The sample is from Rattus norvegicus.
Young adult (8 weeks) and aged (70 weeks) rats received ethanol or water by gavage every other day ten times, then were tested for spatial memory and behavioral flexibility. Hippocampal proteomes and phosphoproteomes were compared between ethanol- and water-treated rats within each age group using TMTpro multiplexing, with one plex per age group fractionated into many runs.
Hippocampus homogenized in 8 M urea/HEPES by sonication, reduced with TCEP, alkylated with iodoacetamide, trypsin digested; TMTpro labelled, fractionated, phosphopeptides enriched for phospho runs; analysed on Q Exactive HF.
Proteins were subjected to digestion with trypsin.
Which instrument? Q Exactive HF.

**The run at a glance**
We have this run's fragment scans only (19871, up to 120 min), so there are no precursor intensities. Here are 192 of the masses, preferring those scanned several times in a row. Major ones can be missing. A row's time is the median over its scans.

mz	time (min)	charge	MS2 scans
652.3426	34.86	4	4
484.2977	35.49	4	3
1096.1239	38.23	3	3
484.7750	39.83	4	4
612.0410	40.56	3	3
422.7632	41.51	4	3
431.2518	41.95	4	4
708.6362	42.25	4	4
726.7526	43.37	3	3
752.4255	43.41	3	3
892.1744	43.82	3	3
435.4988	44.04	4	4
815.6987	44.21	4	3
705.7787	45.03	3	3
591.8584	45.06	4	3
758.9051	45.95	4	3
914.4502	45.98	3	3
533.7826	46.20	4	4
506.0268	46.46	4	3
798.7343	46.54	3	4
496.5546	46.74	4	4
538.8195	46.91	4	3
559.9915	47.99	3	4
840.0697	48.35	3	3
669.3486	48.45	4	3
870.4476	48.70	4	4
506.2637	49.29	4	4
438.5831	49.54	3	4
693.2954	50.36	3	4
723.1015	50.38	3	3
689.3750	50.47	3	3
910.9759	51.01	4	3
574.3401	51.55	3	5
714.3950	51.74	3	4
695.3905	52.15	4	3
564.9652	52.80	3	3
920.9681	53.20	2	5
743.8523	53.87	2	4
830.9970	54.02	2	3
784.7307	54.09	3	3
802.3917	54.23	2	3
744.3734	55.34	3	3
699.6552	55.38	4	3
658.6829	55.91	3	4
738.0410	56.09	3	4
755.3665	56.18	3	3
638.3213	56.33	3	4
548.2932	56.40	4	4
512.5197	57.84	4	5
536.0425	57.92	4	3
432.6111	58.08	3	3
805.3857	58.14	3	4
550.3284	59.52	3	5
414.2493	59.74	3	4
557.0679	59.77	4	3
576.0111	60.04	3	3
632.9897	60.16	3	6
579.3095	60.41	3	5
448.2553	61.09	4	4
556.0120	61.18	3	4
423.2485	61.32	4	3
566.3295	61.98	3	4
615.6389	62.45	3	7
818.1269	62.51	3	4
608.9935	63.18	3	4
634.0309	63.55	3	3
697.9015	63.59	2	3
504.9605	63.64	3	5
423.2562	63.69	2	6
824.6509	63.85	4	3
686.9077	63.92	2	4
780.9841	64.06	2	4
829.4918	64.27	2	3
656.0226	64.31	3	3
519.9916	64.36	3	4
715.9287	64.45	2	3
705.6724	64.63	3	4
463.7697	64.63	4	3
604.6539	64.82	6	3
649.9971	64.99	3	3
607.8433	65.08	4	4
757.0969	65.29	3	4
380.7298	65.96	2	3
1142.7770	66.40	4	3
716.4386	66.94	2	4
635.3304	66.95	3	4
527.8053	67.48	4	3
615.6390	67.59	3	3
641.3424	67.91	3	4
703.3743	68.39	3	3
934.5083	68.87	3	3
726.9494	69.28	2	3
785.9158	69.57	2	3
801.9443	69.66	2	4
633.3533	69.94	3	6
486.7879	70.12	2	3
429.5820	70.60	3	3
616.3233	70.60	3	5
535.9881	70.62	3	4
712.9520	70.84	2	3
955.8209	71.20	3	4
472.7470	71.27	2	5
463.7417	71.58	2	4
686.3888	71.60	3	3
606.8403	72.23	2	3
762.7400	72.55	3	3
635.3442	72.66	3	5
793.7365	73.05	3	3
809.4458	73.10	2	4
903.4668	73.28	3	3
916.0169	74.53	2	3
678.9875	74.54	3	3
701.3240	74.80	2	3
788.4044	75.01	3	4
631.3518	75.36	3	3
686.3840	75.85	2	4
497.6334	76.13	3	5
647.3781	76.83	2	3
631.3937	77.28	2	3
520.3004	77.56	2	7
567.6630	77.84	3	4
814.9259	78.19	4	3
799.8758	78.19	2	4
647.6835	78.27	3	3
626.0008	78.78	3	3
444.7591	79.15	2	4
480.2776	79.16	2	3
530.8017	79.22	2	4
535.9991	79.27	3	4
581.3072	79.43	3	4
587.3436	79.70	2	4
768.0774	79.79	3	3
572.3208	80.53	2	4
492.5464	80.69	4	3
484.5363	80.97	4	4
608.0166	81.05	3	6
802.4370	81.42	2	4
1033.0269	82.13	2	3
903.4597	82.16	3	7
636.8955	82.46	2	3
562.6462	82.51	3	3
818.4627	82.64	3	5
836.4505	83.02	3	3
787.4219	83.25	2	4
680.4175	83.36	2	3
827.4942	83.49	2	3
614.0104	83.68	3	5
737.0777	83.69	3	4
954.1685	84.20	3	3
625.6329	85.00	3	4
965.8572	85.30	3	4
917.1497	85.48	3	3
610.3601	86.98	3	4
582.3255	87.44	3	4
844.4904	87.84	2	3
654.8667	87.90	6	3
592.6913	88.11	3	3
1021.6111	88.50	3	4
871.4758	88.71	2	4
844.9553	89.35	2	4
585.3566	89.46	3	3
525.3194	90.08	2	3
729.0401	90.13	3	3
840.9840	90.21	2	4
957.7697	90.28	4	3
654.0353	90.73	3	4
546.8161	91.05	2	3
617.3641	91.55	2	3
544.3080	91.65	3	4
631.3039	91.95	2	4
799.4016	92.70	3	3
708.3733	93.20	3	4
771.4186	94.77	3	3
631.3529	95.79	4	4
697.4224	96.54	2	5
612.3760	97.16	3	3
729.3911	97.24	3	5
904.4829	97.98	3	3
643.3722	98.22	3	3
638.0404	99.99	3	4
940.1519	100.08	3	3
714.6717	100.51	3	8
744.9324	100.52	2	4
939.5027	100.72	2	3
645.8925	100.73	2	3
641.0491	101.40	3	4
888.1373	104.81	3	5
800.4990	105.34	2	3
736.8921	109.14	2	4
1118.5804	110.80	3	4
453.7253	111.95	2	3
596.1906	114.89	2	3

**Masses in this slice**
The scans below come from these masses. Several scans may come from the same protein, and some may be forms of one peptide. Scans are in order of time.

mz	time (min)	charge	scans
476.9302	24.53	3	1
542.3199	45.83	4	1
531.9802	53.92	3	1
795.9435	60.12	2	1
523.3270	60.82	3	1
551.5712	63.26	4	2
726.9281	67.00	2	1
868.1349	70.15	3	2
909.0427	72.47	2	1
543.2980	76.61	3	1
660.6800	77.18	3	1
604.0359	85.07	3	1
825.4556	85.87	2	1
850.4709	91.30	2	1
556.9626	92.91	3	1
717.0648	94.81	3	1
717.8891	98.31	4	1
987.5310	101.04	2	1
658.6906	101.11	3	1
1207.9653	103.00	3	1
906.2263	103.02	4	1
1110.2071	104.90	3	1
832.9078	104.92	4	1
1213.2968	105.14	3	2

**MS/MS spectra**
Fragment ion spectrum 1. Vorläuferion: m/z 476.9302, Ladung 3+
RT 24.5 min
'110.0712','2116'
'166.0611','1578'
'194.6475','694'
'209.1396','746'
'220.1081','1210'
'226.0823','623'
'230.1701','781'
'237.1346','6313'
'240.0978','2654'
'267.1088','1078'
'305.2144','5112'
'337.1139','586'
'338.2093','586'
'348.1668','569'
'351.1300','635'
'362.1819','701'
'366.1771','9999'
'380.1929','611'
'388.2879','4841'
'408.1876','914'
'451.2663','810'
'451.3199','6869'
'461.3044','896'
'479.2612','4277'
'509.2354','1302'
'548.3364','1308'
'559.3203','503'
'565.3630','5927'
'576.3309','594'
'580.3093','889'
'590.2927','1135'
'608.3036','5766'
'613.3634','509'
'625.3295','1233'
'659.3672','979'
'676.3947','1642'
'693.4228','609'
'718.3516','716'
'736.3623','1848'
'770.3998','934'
Best candidate: VHELEQQNK[TMTpro] 99%
What each peak is:
451.3199 y_1
565.3630 y_2
693.4228 y_3
237.1346 b_2
366.1771 b_3
479.2612 b_4
608.3036 b_5
736.3623 b_6
548.3364 y_2-NH3
676.3947 y_3-NH3
348.1668 b_3-H2O
590.2927 b_5-H2O
718.3516 b_6-H2O
209.1396 a_2
451.2663 a_4
580.3093 a_5
267.1088 int HE
362.1819 int HEL-H2O
380.1929 int HEL
509.2354 int HELE
110.0712 H immonium
305.2144 tag ion

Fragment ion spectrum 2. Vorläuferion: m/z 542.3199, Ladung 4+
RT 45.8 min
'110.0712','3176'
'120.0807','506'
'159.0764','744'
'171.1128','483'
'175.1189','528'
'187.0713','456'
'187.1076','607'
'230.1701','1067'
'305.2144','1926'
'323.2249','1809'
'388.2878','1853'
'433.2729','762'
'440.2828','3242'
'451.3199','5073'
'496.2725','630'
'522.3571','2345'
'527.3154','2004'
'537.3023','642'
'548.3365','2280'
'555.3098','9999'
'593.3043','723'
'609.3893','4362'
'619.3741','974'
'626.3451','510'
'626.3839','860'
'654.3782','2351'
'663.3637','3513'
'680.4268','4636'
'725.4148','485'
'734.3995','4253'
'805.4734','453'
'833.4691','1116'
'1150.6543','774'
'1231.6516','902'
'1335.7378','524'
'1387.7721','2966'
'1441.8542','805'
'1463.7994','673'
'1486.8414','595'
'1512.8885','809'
Best candidate: [TMTpro]-SYVADK[TMTpro]DVASAK[TMTpro] 99%
What each peak is:
451.3199 y_1
522.3571 y_2
609.3893 y_3
680.4268 y_4
1441.8542 y_8
1512.8885 y_9
555.3098 b_2
654.3782 b_3
725.4148 b_4
1387.7721 b_7
1486.8414 b_8
537.3023 b_2-H2O
527.3154 a_2
626.3839 a_3
159.0764 int AS
171.1128 int VA
187.0713 int AD
548.3365 int DK[TMTpro]
619.3741 int ADK[TMTpro]
663.3637 int DK[TMTpro]D
734.3995 int ADK[TMTpro]D
305.2144 tag ion

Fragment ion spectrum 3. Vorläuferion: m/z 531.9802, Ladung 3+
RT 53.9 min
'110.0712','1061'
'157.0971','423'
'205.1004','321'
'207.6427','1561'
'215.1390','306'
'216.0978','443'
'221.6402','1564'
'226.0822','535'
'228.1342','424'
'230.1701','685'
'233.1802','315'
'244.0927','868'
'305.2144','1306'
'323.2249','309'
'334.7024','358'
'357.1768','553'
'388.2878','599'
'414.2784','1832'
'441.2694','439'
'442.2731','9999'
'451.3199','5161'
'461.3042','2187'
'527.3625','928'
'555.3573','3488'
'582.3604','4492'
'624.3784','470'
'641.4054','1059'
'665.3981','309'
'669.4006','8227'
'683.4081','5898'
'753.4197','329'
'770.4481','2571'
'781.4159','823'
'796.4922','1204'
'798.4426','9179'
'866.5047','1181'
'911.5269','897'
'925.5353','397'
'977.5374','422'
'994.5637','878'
Best candidate: [TMTpro]-HINELTMK[TMTpro] 99%
What each peak is:
451.3199 y_1
582.3604 y_2
683.4081 y_3
796.4922 y_4
925.5353 y_5
442.2731 b_1
221.6402 b_1 2+
555.3573 b_2
669.4006 b_3
798.4426 b_4
911.5269 b_5
665.3981 y_3-H2O
781.4159 b_4-NH3
994.5637 b_6-H2O
414.2784 a_1
527.3625 a_2
641.4054 a_3
770.4481 a_4
215.1390 int LT
216.0978 int NE-CO
226.0822 int NE-H2O
228.1342 int IN
244.0927 int NE
357.1768 int INE
110.0712 H immonium
305.2144 tag ion

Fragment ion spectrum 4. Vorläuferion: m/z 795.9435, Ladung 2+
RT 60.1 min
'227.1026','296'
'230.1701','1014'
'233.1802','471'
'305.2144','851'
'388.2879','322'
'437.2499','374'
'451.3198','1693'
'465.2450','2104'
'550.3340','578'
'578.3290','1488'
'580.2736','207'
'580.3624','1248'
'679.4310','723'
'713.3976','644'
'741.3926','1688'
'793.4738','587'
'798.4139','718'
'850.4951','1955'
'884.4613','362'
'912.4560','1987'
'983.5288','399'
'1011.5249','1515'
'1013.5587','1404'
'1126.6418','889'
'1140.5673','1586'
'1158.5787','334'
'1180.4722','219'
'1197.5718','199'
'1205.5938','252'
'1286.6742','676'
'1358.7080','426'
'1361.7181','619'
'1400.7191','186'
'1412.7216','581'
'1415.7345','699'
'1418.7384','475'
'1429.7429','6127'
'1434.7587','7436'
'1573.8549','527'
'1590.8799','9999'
Best candidate: [TMTpro]-C[Carbamidomethyl]LYGNVEK[TMTpro] 99%
What each peak is:
451.3198 y_1
580.3624 y_2
679.4310 y_3
793.4738 y_4
850.4951 y_5
1013.5587 y_6
1126.6418 y_7
465.2450 b_1
578.3290 b_2
741.3926 b_3
798.4139 b_4
912.4560 b_5
1011.5249 b_6
1140.5673 b_7
437.2499 a_1
550.3340 a_2
713.3976 a_3
884.4613 a_5
983.5288 a_6
1590.8799 prec
305.2144 tag ion

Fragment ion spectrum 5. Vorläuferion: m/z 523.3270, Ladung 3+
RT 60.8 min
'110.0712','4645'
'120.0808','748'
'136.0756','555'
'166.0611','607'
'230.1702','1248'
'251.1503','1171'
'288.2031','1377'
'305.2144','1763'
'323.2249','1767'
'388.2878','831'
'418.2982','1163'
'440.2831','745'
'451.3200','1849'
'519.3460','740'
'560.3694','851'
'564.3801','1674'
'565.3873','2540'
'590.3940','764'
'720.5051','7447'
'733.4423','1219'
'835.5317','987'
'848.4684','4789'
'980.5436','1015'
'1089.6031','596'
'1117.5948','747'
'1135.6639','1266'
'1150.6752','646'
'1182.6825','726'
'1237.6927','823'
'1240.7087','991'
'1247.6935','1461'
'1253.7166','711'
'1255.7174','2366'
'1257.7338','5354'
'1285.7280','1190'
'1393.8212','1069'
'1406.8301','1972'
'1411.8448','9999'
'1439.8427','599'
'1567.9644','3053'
Best candidate: [TMTpro]-LTVDDIRK[TMTpro] 98%
What each peak is:
451.3200 y_1
720.5051 y_3
835.5317 y_4
1150.6752 y_7
418.2982 b_1
519.3460 b_2
733.4423 b_4
848.4684 b_5
590.3940 y_2-NH3
1567.9644 prec
305.2144 tag ion

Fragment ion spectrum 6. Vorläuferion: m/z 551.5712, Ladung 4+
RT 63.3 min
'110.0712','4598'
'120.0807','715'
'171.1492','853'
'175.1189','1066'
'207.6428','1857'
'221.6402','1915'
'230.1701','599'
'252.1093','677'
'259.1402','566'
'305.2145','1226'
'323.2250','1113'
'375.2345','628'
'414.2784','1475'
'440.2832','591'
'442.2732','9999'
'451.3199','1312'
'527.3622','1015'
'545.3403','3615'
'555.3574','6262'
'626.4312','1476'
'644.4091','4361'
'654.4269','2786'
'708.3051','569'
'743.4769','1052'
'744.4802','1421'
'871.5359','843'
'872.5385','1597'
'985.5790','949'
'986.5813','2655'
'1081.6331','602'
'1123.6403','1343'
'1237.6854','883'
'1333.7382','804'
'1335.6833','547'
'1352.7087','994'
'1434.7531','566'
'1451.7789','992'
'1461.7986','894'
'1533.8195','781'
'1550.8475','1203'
Best candidate: [TMTpro]-HLVVVDNHNQVVGLVTR 99%
What each peak is:
175.1189 y_1
375.2345 y_3
545.3403 y_5
644.4091 y_6
743.4769 y_7
871.5359 y_8
985.5790 y_9
442.2732 b_1
221.6402 b_1 2+
555.3574 b_2
654.4269 b_3
1081.6331 b_7
259.1402 y_2-NH3
414.2784 a_1
527.3622 a_2
626.4312 a_3
252.1093 int NH
110.0712 H immonium
305.2145 tag ion

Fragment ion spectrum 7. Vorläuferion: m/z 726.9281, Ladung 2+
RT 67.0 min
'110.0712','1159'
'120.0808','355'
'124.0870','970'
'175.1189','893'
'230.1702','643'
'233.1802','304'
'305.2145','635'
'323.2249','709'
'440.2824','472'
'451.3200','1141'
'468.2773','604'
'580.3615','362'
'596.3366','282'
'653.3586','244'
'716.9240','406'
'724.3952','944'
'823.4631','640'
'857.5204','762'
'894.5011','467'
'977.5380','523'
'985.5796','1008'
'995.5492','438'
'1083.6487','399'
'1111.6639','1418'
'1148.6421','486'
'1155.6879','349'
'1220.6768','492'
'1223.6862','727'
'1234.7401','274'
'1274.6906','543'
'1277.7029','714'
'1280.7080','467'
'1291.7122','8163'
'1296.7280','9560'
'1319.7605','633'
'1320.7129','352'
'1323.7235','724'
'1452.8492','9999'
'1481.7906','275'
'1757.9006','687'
Best candidate: [TMTpro]-YQGAVATVIAR 90%
What each peak is:
175.1189 y_1
857.5204 y_9
985.5796 y_10
468.2773 b_1
596.3366 b_2
653.3586 b_3
724.3952 b_4
823.4631 b_5
894.5011 b_6
995.5492 b_7
977.5380 b_7-H2O
440.2824 a_1
1452.8492 prec
305.2145 tag ion

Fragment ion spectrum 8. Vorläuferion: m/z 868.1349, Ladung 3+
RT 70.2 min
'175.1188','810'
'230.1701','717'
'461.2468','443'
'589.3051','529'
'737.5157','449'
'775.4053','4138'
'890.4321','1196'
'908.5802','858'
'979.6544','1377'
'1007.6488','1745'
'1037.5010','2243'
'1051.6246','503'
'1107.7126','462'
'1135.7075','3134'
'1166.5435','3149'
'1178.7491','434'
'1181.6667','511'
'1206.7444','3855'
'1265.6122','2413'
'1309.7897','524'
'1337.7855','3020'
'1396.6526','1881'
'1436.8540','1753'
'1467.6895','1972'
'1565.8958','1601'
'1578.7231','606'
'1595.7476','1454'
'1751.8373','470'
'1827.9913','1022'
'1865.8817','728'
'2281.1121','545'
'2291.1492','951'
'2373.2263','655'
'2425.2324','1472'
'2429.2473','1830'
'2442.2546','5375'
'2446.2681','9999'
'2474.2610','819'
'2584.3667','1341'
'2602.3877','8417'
Best candidate: [TMTpro]-K[TMTpro]NGVQAMVEFDSVQSAQR 99%
What each peak is:
175.1188 y_1
461.2468 y_4
589.3051 y_5
775.4053 y_7
890.4321 y_8
1037.5010 y_9
1166.5435 y_10
1265.6122 y_11
1396.6526 y_12
1467.6895 y_13
1595.7476 y_14
1751.8373 y_16
1865.8817 y_17
737.5157 b_1
908.5802 b_3
1007.6488 b_4
1135.7075 b_5
1206.7444 b_6
1337.7855 b_7
1436.8540 b_8
1565.8958 b_9
1827.9913 b_11
1578.7231 y_14-NH3
979.6544 a_4
1107.7126 a_5
1178.7491 a_6
1309.7897 a_7
2602.3877 prec

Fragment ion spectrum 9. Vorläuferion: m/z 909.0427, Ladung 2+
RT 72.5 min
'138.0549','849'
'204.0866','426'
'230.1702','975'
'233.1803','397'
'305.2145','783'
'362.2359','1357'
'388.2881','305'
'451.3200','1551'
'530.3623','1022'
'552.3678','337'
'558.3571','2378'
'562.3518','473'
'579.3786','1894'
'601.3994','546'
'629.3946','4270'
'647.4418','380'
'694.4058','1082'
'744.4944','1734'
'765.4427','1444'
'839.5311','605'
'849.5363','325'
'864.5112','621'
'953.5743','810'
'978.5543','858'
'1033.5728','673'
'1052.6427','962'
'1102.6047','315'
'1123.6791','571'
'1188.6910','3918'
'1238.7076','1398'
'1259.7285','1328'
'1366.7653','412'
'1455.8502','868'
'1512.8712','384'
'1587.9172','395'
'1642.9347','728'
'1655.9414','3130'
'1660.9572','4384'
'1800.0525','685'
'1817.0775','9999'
Best candidate: [TMTpro]-GPVAPLNVADQK[TMTpro] 99%
What each peak is:
451.3200 y_1
579.3786 y_2
694.4058 y_3
765.4427 y_4
864.5112 y_5
978.5543 y_6
1188.6910 y_8
1259.7285 y_9
1455.8502 y_11
362.2359 b_1
558.3571 b_3
629.3946 b_4
839.5311 b_6
953.5743 b_7
1052.6427 b_8
1123.6791 b_9
1238.7076 b_10
1366.7653 b_11
562.3518 y_2-NH3
530.3623 a_3
601.3994 a_4
1817.0775 prec
305.2145 tag ion

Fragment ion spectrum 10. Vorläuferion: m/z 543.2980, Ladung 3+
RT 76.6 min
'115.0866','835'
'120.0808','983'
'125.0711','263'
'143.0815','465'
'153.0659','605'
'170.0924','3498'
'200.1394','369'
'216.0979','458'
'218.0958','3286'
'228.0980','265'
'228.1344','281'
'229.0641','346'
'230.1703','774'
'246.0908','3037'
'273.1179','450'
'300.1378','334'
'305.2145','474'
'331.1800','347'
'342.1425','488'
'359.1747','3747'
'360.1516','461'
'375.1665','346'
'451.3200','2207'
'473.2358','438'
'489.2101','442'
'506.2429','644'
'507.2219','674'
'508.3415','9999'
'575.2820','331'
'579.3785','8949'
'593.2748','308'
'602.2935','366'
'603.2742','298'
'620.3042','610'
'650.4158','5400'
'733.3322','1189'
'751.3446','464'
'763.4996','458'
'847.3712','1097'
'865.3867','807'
Best candidate: unassigned

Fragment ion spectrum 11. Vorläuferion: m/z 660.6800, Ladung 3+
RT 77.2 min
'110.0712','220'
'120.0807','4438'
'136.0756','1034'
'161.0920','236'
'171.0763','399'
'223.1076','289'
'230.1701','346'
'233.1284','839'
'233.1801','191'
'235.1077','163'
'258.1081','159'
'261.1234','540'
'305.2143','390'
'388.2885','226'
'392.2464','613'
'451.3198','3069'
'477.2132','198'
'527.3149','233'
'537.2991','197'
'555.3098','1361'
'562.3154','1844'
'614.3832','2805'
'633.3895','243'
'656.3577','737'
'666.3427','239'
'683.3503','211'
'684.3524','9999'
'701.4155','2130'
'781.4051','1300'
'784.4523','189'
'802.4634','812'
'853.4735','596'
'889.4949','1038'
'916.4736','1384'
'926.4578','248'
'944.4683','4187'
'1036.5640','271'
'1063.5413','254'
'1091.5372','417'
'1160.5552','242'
Best candidate: [TMTpro]-SYEPYFSTSYK[TMTpro] 99%
What each peak is:
451.3198 y_1
614.3832 y_2
701.4155 y_3
802.4634 y_4
889.4949 y_5
1036.5640 y_6
392.2464 b_1
555.3098 b_2
684.3524 b_3
781.4051 b_4
944.4683 b_5
1091.5372 b_6
784.4523 y_4-H2O
537.2991 b_2-H2O
666.3427 b_3-H2O
926.4578 b_5-H2O
1160.5552 b_7-H2O
527.3149 a_2
656.3577 a_3
916.4736 a_5
1063.5413 a_6
233.1284 int PY-CO
235.1077 int FS
261.1234 int PY
120.0807 F immonium
136.0756 Y immonium
305.2143 tag ion

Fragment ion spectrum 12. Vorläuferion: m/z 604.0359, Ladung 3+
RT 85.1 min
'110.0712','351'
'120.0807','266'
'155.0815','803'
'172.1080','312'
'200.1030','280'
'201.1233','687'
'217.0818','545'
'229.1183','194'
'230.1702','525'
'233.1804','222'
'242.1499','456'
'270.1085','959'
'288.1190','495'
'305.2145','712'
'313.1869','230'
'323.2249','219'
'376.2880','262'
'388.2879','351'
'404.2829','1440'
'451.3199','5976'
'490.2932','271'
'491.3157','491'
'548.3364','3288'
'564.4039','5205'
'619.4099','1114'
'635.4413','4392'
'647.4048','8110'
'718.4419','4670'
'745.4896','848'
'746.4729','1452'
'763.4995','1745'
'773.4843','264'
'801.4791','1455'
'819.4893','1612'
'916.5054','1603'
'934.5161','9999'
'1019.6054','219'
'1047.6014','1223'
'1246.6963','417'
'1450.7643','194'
Best candidate: [TMTpro]-VSGVATDIQALK[TMTpro] 99%
What each peak is:
451.3199 y_1
564.4039 y_2
635.4413 y_3
763.4995 y_4
404.2829 b_1
491.3157 b_2
548.3364 b_3
647.4048 b_4
718.4419 b_5
819.4893 b_6
934.5161 b_7
1047.6014 b_8
1246.6963 b_10
745.4896 y_4-H2O
746.4729 y_4-NH3
801.4791 b_6-H2O
916.5054 b_7-H2O
376.2880 a_1
619.4099 a_4
1019.6054 a_8
172.1080 int QA-CO
200.1030 int QA
201.1233 int DI-CO
217.0818 int TD
229.1183 int DI
242.1499 int IQ
270.1085 int ATD-H2O
288.1190 int ATD
313.1869 int IQA
305.2145 tag ion

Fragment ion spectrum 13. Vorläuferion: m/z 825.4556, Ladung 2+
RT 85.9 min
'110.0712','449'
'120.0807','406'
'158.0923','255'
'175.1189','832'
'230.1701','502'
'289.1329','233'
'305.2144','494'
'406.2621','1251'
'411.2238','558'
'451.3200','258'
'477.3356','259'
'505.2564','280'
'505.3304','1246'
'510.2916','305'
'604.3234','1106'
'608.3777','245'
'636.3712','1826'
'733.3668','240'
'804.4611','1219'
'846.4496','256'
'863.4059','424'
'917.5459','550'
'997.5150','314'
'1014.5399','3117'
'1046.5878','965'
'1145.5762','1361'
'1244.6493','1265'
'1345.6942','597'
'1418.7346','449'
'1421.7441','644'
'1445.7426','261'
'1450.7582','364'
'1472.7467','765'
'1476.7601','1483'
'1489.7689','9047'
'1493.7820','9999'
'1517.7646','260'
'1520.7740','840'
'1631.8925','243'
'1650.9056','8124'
Best candidate: [TMTpro]-TVMPALEVAQMR 99%
What each peak is:
175.1189 y_1
505.2564 y_4
604.3234 y_5
733.3668 y_6
846.4496 y_7
1014.5399 y_9
1145.5762 y_10
1244.6493 y_11
406.2621 b_1
505.3304 b_2
636.3712 b_3
804.4611 b_5
917.5459 b_6
1046.5878 b_7
158.0923 y_1-NH3
289.1329 y_2-NH3
997.5150 y_9-NH3
477.3356 a_2
608.3777 a_3
411.2238 int PALE
510.2916 int PALEV
305.2144 tag ion

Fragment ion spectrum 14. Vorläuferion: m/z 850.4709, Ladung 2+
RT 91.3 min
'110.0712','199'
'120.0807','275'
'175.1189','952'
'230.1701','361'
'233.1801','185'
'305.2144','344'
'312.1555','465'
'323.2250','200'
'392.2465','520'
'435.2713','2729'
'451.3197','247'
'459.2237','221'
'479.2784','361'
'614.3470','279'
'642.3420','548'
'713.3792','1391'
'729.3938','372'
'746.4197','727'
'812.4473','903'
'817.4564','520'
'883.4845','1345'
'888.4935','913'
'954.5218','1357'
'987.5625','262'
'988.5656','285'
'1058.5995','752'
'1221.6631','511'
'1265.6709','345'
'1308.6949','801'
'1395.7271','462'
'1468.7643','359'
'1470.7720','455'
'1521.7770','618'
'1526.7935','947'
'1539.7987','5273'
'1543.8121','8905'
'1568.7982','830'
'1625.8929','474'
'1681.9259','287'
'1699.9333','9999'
Best candidate: [TMTpro]-SSYAVAAPVDFLR 99%
What each peak is:
175.1189 y_1
435.2713 y_3
746.4197 y_6
817.4564 y_7
888.4935 y_8
987.5625 y_9
1058.5995 y_10
1221.6631 y_11
1308.6949 y_12
392.2465 b_1
479.2784 b_2
642.3420 b_3
713.3792 b_4
812.4473 b_5
883.4845 b_6
954.5218 b_7
1265.6709 b_10
729.3938 y_6-NH3
614.3470 a_3
1699.9333 prec
312.1555 int PVD
459.2237 int PVDF
120.0807 F immonium
305.2144 tag ion
988.5656 y_9 isotope

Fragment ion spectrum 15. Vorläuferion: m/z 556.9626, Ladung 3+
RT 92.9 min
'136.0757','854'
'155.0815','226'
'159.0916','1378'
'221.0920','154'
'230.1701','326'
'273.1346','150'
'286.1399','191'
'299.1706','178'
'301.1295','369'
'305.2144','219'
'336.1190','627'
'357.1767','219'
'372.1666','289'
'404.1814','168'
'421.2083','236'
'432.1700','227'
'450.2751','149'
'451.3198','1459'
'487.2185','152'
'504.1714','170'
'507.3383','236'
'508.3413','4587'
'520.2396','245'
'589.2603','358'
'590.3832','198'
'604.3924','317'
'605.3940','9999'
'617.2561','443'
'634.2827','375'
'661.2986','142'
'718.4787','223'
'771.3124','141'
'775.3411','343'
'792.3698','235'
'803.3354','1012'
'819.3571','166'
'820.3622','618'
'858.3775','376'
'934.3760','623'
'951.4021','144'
Best candidate: YGDLANWMIPGK[TMTpro] 99%
What each peak is:
451.3198 y_1
508.3413 y_2
605.3940 y_3
718.4787 y_4
221.0920 b_2
336.1190 b_3
520.2396 b_5
634.2827 b_6
820.3622 b_7
951.4021 b_8
617.2561 b_6-NH3
803.3354 b_7-NH3
934.3760 b_8-NH3
792.3698 a_7
155.0815 int PG
273.1346 int NW-CO
286.1399 int GDL
299.1706 int LAN
301.1295 int NW
357.1767 int GDLA
372.1666 int ANW
432.1700 int NWM
136.0757 Y immonium
159.0916 W immonium
305.2144 tag ion

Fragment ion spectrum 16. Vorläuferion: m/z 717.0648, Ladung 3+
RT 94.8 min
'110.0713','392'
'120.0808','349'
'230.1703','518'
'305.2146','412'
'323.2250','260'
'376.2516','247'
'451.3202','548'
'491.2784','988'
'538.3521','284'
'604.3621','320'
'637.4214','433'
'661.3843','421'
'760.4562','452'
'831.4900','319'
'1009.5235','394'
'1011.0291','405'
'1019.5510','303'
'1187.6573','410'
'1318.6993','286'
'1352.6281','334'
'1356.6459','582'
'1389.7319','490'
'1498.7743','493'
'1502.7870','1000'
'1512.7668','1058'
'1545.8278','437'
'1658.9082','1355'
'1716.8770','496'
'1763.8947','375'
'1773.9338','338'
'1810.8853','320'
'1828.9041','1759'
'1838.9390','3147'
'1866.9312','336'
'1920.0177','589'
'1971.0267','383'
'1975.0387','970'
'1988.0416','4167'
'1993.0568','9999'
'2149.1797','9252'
Best candidate: [TMTpro]-ADIGVAMGIVGSDVSK[TMTpro] and a sodium ion in place of a proton (+21.982 Da), position not fixed by the fragments 90%
What each peak is:
451.3202 y_1
538.3521 y_2
637.4214 y_3
1187.6573 y_9
1318.6993 y_10
1389.7319 y_11
1545.8278 y_13
1658.9082 y_14
1773.9338 y_15
376.2516 b_1
491.2784 b_2
604.3621 b_3
661.3843 b_4
760.4562 b_5
831.4900 b_6
1019.5510 b_8
1512.7668 b_13
2149.1797 prec
305.2146 tag ion

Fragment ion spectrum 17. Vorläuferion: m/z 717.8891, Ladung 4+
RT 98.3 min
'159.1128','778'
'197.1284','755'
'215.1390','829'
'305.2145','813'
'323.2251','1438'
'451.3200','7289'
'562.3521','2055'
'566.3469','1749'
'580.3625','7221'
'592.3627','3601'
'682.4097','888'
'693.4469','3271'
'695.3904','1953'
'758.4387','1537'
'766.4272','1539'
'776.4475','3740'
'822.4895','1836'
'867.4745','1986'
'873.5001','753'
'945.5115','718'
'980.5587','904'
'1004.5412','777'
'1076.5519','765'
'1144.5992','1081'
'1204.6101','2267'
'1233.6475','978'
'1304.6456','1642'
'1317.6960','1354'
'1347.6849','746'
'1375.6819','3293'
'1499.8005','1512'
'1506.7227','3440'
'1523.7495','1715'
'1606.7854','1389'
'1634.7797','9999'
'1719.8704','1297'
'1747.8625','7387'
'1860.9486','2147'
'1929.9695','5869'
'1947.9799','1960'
Best candidate: [TMTpro]-DSLDPSFTHAMQLLSVEIEK[TMTpro] 99%
What each peak is:
451.3200 y_1
580.3625 y_2
693.4469 y_3
822.4895 y_4
1304.6456 b_9
1375.6819 b_10
1506.7227 b_11
1634.7797 b_12
1747.8625 b_13
1860.9486 b_14
1947.9799 b_15
562.3521 y_2-H2O
1929.9695 b_15-H2O
592.3627 a_3
1347.6849 a_10
1606.7854 a_12
1719.8704 a_13
305.2145 tag ion

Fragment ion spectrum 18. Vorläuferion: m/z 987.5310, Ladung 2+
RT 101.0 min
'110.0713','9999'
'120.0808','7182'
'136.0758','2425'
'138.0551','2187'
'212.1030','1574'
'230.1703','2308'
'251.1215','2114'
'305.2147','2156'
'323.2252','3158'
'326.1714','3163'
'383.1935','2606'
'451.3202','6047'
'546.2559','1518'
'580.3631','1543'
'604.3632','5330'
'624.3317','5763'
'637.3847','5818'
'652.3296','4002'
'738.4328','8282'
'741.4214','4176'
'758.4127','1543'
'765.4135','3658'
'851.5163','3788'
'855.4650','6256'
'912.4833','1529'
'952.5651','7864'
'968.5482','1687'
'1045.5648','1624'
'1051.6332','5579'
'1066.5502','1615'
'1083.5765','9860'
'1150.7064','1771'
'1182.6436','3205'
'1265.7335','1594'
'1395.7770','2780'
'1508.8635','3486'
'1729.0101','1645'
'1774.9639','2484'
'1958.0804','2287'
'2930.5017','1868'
Best candidate: FMYGPLDVVTLTGEK[TMTpro] 99%
What each peak is:
451.3202 y_1
580.3631 y_2
637.3847 y_3
738.4328 y_4
851.5163 y_5
952.5651 y_6
1051.6332 y_7
1150.7064 y_8
1265.7335 y_9
251.1215 a_2
326.1714 int PLD
383.1935 int GPLD
120.0808 F immonium
136.0758 Y immonium
305.2147 tag ion

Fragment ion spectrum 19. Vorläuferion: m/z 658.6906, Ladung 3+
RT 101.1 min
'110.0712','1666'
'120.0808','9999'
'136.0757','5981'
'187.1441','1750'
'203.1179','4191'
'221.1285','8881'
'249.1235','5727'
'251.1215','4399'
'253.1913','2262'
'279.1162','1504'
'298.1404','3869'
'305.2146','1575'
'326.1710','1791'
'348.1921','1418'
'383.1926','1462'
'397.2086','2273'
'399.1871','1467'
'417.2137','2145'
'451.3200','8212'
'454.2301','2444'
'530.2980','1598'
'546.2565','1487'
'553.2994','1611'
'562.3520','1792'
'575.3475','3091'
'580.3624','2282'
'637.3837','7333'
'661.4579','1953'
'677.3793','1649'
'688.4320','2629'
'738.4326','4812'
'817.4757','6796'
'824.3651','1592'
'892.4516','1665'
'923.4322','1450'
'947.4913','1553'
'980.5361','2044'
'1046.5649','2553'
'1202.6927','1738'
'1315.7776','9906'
The same neutral mass as scan 18, at another charge and at about the same time. Shared peaks include that scan's y_1, y_2, y_3 and y_4.
Best candidate: FMYGPLDVVTLTGEK[TMTpro] 99%
What each peak is:
451.3200 y_1
580.3624 y_2
637.3837 y_3
738.4326 y_4
279.1162 b_2
824.3651 b_7
923.4322 b_8
562.3520 y_2-H2O
251.1215 a_2
326.1710 int PLD
383.1926 int GPLD
120.0808 F immonium
136.0757 Y immonium
305.2146 tag ion

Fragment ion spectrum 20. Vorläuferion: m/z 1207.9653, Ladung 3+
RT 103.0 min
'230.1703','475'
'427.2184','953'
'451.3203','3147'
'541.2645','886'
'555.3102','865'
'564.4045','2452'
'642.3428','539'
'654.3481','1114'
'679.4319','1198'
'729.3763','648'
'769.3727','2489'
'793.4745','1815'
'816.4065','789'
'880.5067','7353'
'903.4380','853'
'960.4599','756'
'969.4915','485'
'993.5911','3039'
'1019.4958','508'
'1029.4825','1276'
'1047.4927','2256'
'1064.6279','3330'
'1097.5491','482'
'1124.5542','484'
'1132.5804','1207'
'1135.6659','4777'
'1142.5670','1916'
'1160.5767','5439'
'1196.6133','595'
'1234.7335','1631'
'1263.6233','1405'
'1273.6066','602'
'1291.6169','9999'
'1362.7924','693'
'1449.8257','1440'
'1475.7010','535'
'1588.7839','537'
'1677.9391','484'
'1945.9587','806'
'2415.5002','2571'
Best candidate: [TMTpro]-SYSSSSGSLMPSLENLDLSQVAAISNDLK[TMTpro] 99%
What each peak is:
451.3203 y_1
564.4045 y_2
679.4319 y_3
793.4745 y_4
880.5067 y_5
993.5911 y_6
1064.6279 y_7
1135.6659 y_8
1234.7335 y_9
1362.7924 y_10
1449.8257 y_11
1677.9391 y_13
555.3102 b_2
642.3428 b_3
729.3763 b_4
816.4065 b_5
903.4380 b_6
960.4599 b_7
1047.4927 b_8
1160.5767 b_9
1291.6169 b_10
1475.7010 b_12
1588.7839 b_13
1029.4825 b_8-H2O
1142.5670 b_9-H2O
1273.6066 b_10-H2O
1019.4958 a_8
1132.5804 a_9
1263.6233 a_10
427.2184 int PSLE
541.2645 int PSLEN
654.3481 int PSLENL

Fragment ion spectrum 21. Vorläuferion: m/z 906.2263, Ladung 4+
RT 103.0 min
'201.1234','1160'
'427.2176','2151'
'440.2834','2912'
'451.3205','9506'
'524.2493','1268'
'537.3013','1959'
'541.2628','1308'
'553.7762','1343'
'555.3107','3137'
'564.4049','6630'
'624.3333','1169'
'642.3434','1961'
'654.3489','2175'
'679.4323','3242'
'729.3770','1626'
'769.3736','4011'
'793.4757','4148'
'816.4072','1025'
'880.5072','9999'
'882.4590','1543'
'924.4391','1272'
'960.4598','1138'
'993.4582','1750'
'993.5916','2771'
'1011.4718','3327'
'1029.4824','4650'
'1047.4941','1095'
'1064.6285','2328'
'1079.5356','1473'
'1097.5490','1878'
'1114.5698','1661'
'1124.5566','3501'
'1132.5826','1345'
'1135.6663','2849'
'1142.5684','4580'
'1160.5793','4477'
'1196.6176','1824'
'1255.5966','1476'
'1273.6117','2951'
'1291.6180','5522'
Same neutral mass as scan 20, in a different charge state and at about the same time. The peaks in common include that scan's y_1, y_2, y_3, y_4, y_5, y_6, y_7 and y_8.
Best candidate: [TMTpro]-SYSSSSGSLMPSLENLDLSQVAAISNDLK[TMTpro] 99%
What each peak is:
451.3205 y_1
564.4049 y_2
679.4323 y_3
793.4757 y_4
880.5072 y_5
993.5916 y_6
1064.6285 y_7
1135.6663 y_8
555.3107 b_2
642.3434 b_3
729.3770 b_4
816.4072 b_5
960.4598 b_7
1047.4941 b_8
1160.5793 b_9
1291.6180 b_10
537.3013 b_2-H2O
624.3333 b_3-H2O
1029.4824 b_8-H2O
1142.5684 b_9-H2O
1273.6117 b_10-H2O
1132.5826 a_9
201.1234 int SL
427.2176 int PSLE
541.2628 int PSLEN
654.3489 int PSLENL

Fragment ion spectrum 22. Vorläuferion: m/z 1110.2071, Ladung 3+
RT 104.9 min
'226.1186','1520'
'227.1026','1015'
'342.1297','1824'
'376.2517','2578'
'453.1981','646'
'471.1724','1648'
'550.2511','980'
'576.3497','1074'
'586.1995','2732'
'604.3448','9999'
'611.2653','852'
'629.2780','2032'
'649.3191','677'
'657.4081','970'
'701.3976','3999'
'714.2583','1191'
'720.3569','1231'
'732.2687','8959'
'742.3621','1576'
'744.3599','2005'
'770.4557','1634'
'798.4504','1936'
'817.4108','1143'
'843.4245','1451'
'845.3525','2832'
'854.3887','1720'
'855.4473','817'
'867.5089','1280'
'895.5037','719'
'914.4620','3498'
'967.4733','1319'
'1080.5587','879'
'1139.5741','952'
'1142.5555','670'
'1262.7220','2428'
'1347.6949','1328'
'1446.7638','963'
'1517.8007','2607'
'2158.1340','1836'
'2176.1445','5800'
Best candidate: [TMTpro]-APMPPPPPEEVAPQPDSSLEILPEDEDGA 90%
What each peak is:
732.2687 y_7
845.3525 y_8
376.2517 b_1
604.3448 b_3
701.3976 b_4
798.4504 b_5
895.5037 b_6
1347.6949 b_10
1446.7638 b_11
1517.8007 b_12
714.2583 y_7-H2O
576.3497 a_3
770.4557 a_5
867.5089 a_6
226.1186 int PQ
227.1026 int PE
342.1297 int PED
453.1981 int PPEE
471.1724 int PEDE
550.2511 int PPPEE
586.1995 int PEDED
629.2780 int PDSSLE
649.3191 int PPPEEV

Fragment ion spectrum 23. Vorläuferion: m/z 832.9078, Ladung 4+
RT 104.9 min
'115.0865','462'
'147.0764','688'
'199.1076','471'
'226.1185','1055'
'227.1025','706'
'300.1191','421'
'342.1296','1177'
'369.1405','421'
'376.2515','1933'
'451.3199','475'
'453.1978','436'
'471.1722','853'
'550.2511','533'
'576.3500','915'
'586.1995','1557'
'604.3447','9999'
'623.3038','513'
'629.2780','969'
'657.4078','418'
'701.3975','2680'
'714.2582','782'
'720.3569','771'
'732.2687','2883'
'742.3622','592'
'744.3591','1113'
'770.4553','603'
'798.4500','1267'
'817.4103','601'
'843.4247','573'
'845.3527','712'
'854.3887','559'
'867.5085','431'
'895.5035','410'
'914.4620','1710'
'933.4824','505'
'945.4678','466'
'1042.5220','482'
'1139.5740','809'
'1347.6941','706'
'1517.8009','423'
The same neutral mass as scan 22, in a different charge state and at about the same time. Shared peaks include scan 22's b_3, b_4, b_5, b_6, b_10, b_12, y_7 and y_8.
Best candidate: [TMTpro]-APMPPPPPEEVAPQPDSSLEILPEDEDGA 90%
What each peak is:
147.0764 y_2
732.2687 y_7
845.3527 y_8
376.2515 b_1
604.3447 b_3
701.3975 b_4
798.4500 b_5
895.5035 b_6
1347.6941 b_10
1517.8009 b_12
714.2582 y_7-H2O
576.3500 a_3
770.4553 a_5
867.5085 a_6
199.1076 int PE-CO
226.1185 int PQ
227.1025 int PE
300.1191 int PDS
342.1296 int PED
453.1978 int PPEE
471.1722 int PEDE
550.2511 int PPPEE
586.1995 int PEDED
623.3038 int PPEEVA
629.2780 int PDSSLE

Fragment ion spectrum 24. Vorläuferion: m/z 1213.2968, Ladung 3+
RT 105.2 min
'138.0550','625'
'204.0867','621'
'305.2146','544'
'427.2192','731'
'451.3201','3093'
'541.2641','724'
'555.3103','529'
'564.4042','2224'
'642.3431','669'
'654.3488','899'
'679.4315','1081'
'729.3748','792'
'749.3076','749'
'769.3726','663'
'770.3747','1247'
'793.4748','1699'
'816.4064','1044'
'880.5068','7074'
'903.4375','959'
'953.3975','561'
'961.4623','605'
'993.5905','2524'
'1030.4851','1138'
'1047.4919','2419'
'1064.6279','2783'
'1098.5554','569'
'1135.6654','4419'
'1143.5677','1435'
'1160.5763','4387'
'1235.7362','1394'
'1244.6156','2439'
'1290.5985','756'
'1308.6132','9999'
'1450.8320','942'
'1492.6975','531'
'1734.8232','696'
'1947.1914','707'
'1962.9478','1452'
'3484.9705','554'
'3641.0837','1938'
Relative to scan 21, the neutral mass is about 15.99 Da heavier. Recurring here: that scan's y_1, y_2, y_3, y_4, y_5, y_6, y_7 and y_8.
Best candidate: [TMTpro]-SYSSSSGSLM[Oxidation]PSLENLDLSQVAAISNDLK[TMTpro] 99%
What each peak is:
451.3201 y_1
564.4042 y_2
679.4315 y_3
793.4748 y_4
880.5068 y_5
993.5905 y_6
1064.6279 y_7
1135.6654 y_8
555.3103 b_2
642.3431 b_3
729.3748 b_4
816.4064 b_5
903.4375 b_6
1047.4919 b_8
1160.5763 b_9
427.2192 int PSLE
541.2641 int PSLEN
654.3488 int PSLENL
305.2146 tag ion

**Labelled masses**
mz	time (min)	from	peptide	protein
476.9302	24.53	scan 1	VHELEQQNK[TMTpro]	Nefl
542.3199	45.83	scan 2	[TMTpro]-SYVADK[TMTpro]DVASAK[TMTpro]	Lrpprc
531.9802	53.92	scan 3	[TMTpro]-HINELTMK[TMTpro]	Tbc1d17
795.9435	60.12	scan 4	[TMTpro]-C[Carbamidomethyl]LYGNVEK[TMTpro]	Hnrnpl
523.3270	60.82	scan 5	[TMTpro]-LTVDDIRK[TMTpro]	Oxct1 (or a close relative)
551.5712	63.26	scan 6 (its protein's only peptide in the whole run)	[TMTpro]-HLVVVDNHNQVVGLVTR	Clcn7 (rests on one peptide)
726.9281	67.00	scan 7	[TMTpro]-YQGAVATVIAR	Pitpnm1
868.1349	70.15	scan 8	[TMTpro]-K[TMTpro]NGVQAMVEFDSVQSAQR	Hnrnpl
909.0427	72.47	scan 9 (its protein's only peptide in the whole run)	[TMTpro]-GPVAPLNVADQK[TMTpro]	Slc12a2 (rests on one peptide)
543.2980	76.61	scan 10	unknown	-
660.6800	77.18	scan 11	[TMTpro]-SYEPYFSTSYK[TMTpro]	Nefl
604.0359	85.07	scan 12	[TMTpro]-VSGVATDIQALK[TMTpro]	Bcr
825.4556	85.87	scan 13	[TMTpro]-TVMPALEVAQMR	Pitpnm1
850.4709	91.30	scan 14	[TMTpro]-SSYAVAAPVDFLR	Pitpnm1
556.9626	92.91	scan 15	YGDLANWMIPGK[TMTpro]	Oxct1
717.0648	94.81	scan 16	[TMTpro]-ADIGVAMGIVGSDVSK[TMTpro], carrying a sodium ion in place of a proton (+21.982 Da) at an undetermined site	Atp1a1
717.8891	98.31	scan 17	[TMTpro]-DSLDPSFTHAMQLLSVEIEK[TMTpro]	Khdrbs1
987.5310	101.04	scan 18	FMYGPLDVVTLTGEK[TMTpro]	Pitpnm1
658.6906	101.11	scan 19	FMYGPLDVVTLTGEK[TMTpro]	Pitpnm1
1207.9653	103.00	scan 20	[TMTpro]-SYSSSSGSLMPSLENLDLSQVAAISNDLK[TMTpro]	Nefl
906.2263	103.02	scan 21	[TMTpro]-SYSSSSGSLMPSLENLDLSQVAAISNDLK[TMTpro]	Nefl
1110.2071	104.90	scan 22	[TMTpro]-APMPPPPPEEVAPQPDSSLEILPEDEDGA	Tbc1d17
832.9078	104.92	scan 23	[TMTpro]-APMPPPPPEEVAPQPDSSLEILPEDEDGA	Tbc1d17
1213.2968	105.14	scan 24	[TMTpro]-SYSSSSGSLM[Oxidation]PSLENLDLSQVAAISNDLK[TMTpro]	Nefl

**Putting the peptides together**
- Scans 1, 11, 20, 21 and 24: 3 peptides of Neurofilament light polypeptide (Nefl, P19527). These scans cover residues 5-15, 56-84 and 108-116 of its 542 residues.
- Scans 3, 22 and 23: 2 peptides of TBC1 domain family member 17 (Tbc1d17, A6JAS9). These scans cover residues 555-562 and 618-646 of its 646 residues.
- Scans 4 and 8: 2 peptides of Heterogeneous nuclear ribonucleoprotein L (Hnrnpl, F1LQ48). These scans cover residues 226-243 and 438-445 of its 623 residues.
- Scans 5 and 15: 2 peptides of Succinyl-CoA:3-ketoacid coenzyme A transferase 1, mitochondrial (Oxct1, B2GV06). These scans cover residues 407-418 and 493-500 of its 520 residues. 1 of the peptides could also come from a close relative.
- Scans 7, 13, 14, 18 and 19: 4 peptides of Membrane-associated phosphatidylinositol transfer protein 1 (Pitpnm1, Q5U2N3). These scans cover residues 528-538, 707-718, 937-951 and 1188-1200 of its 1242 residues.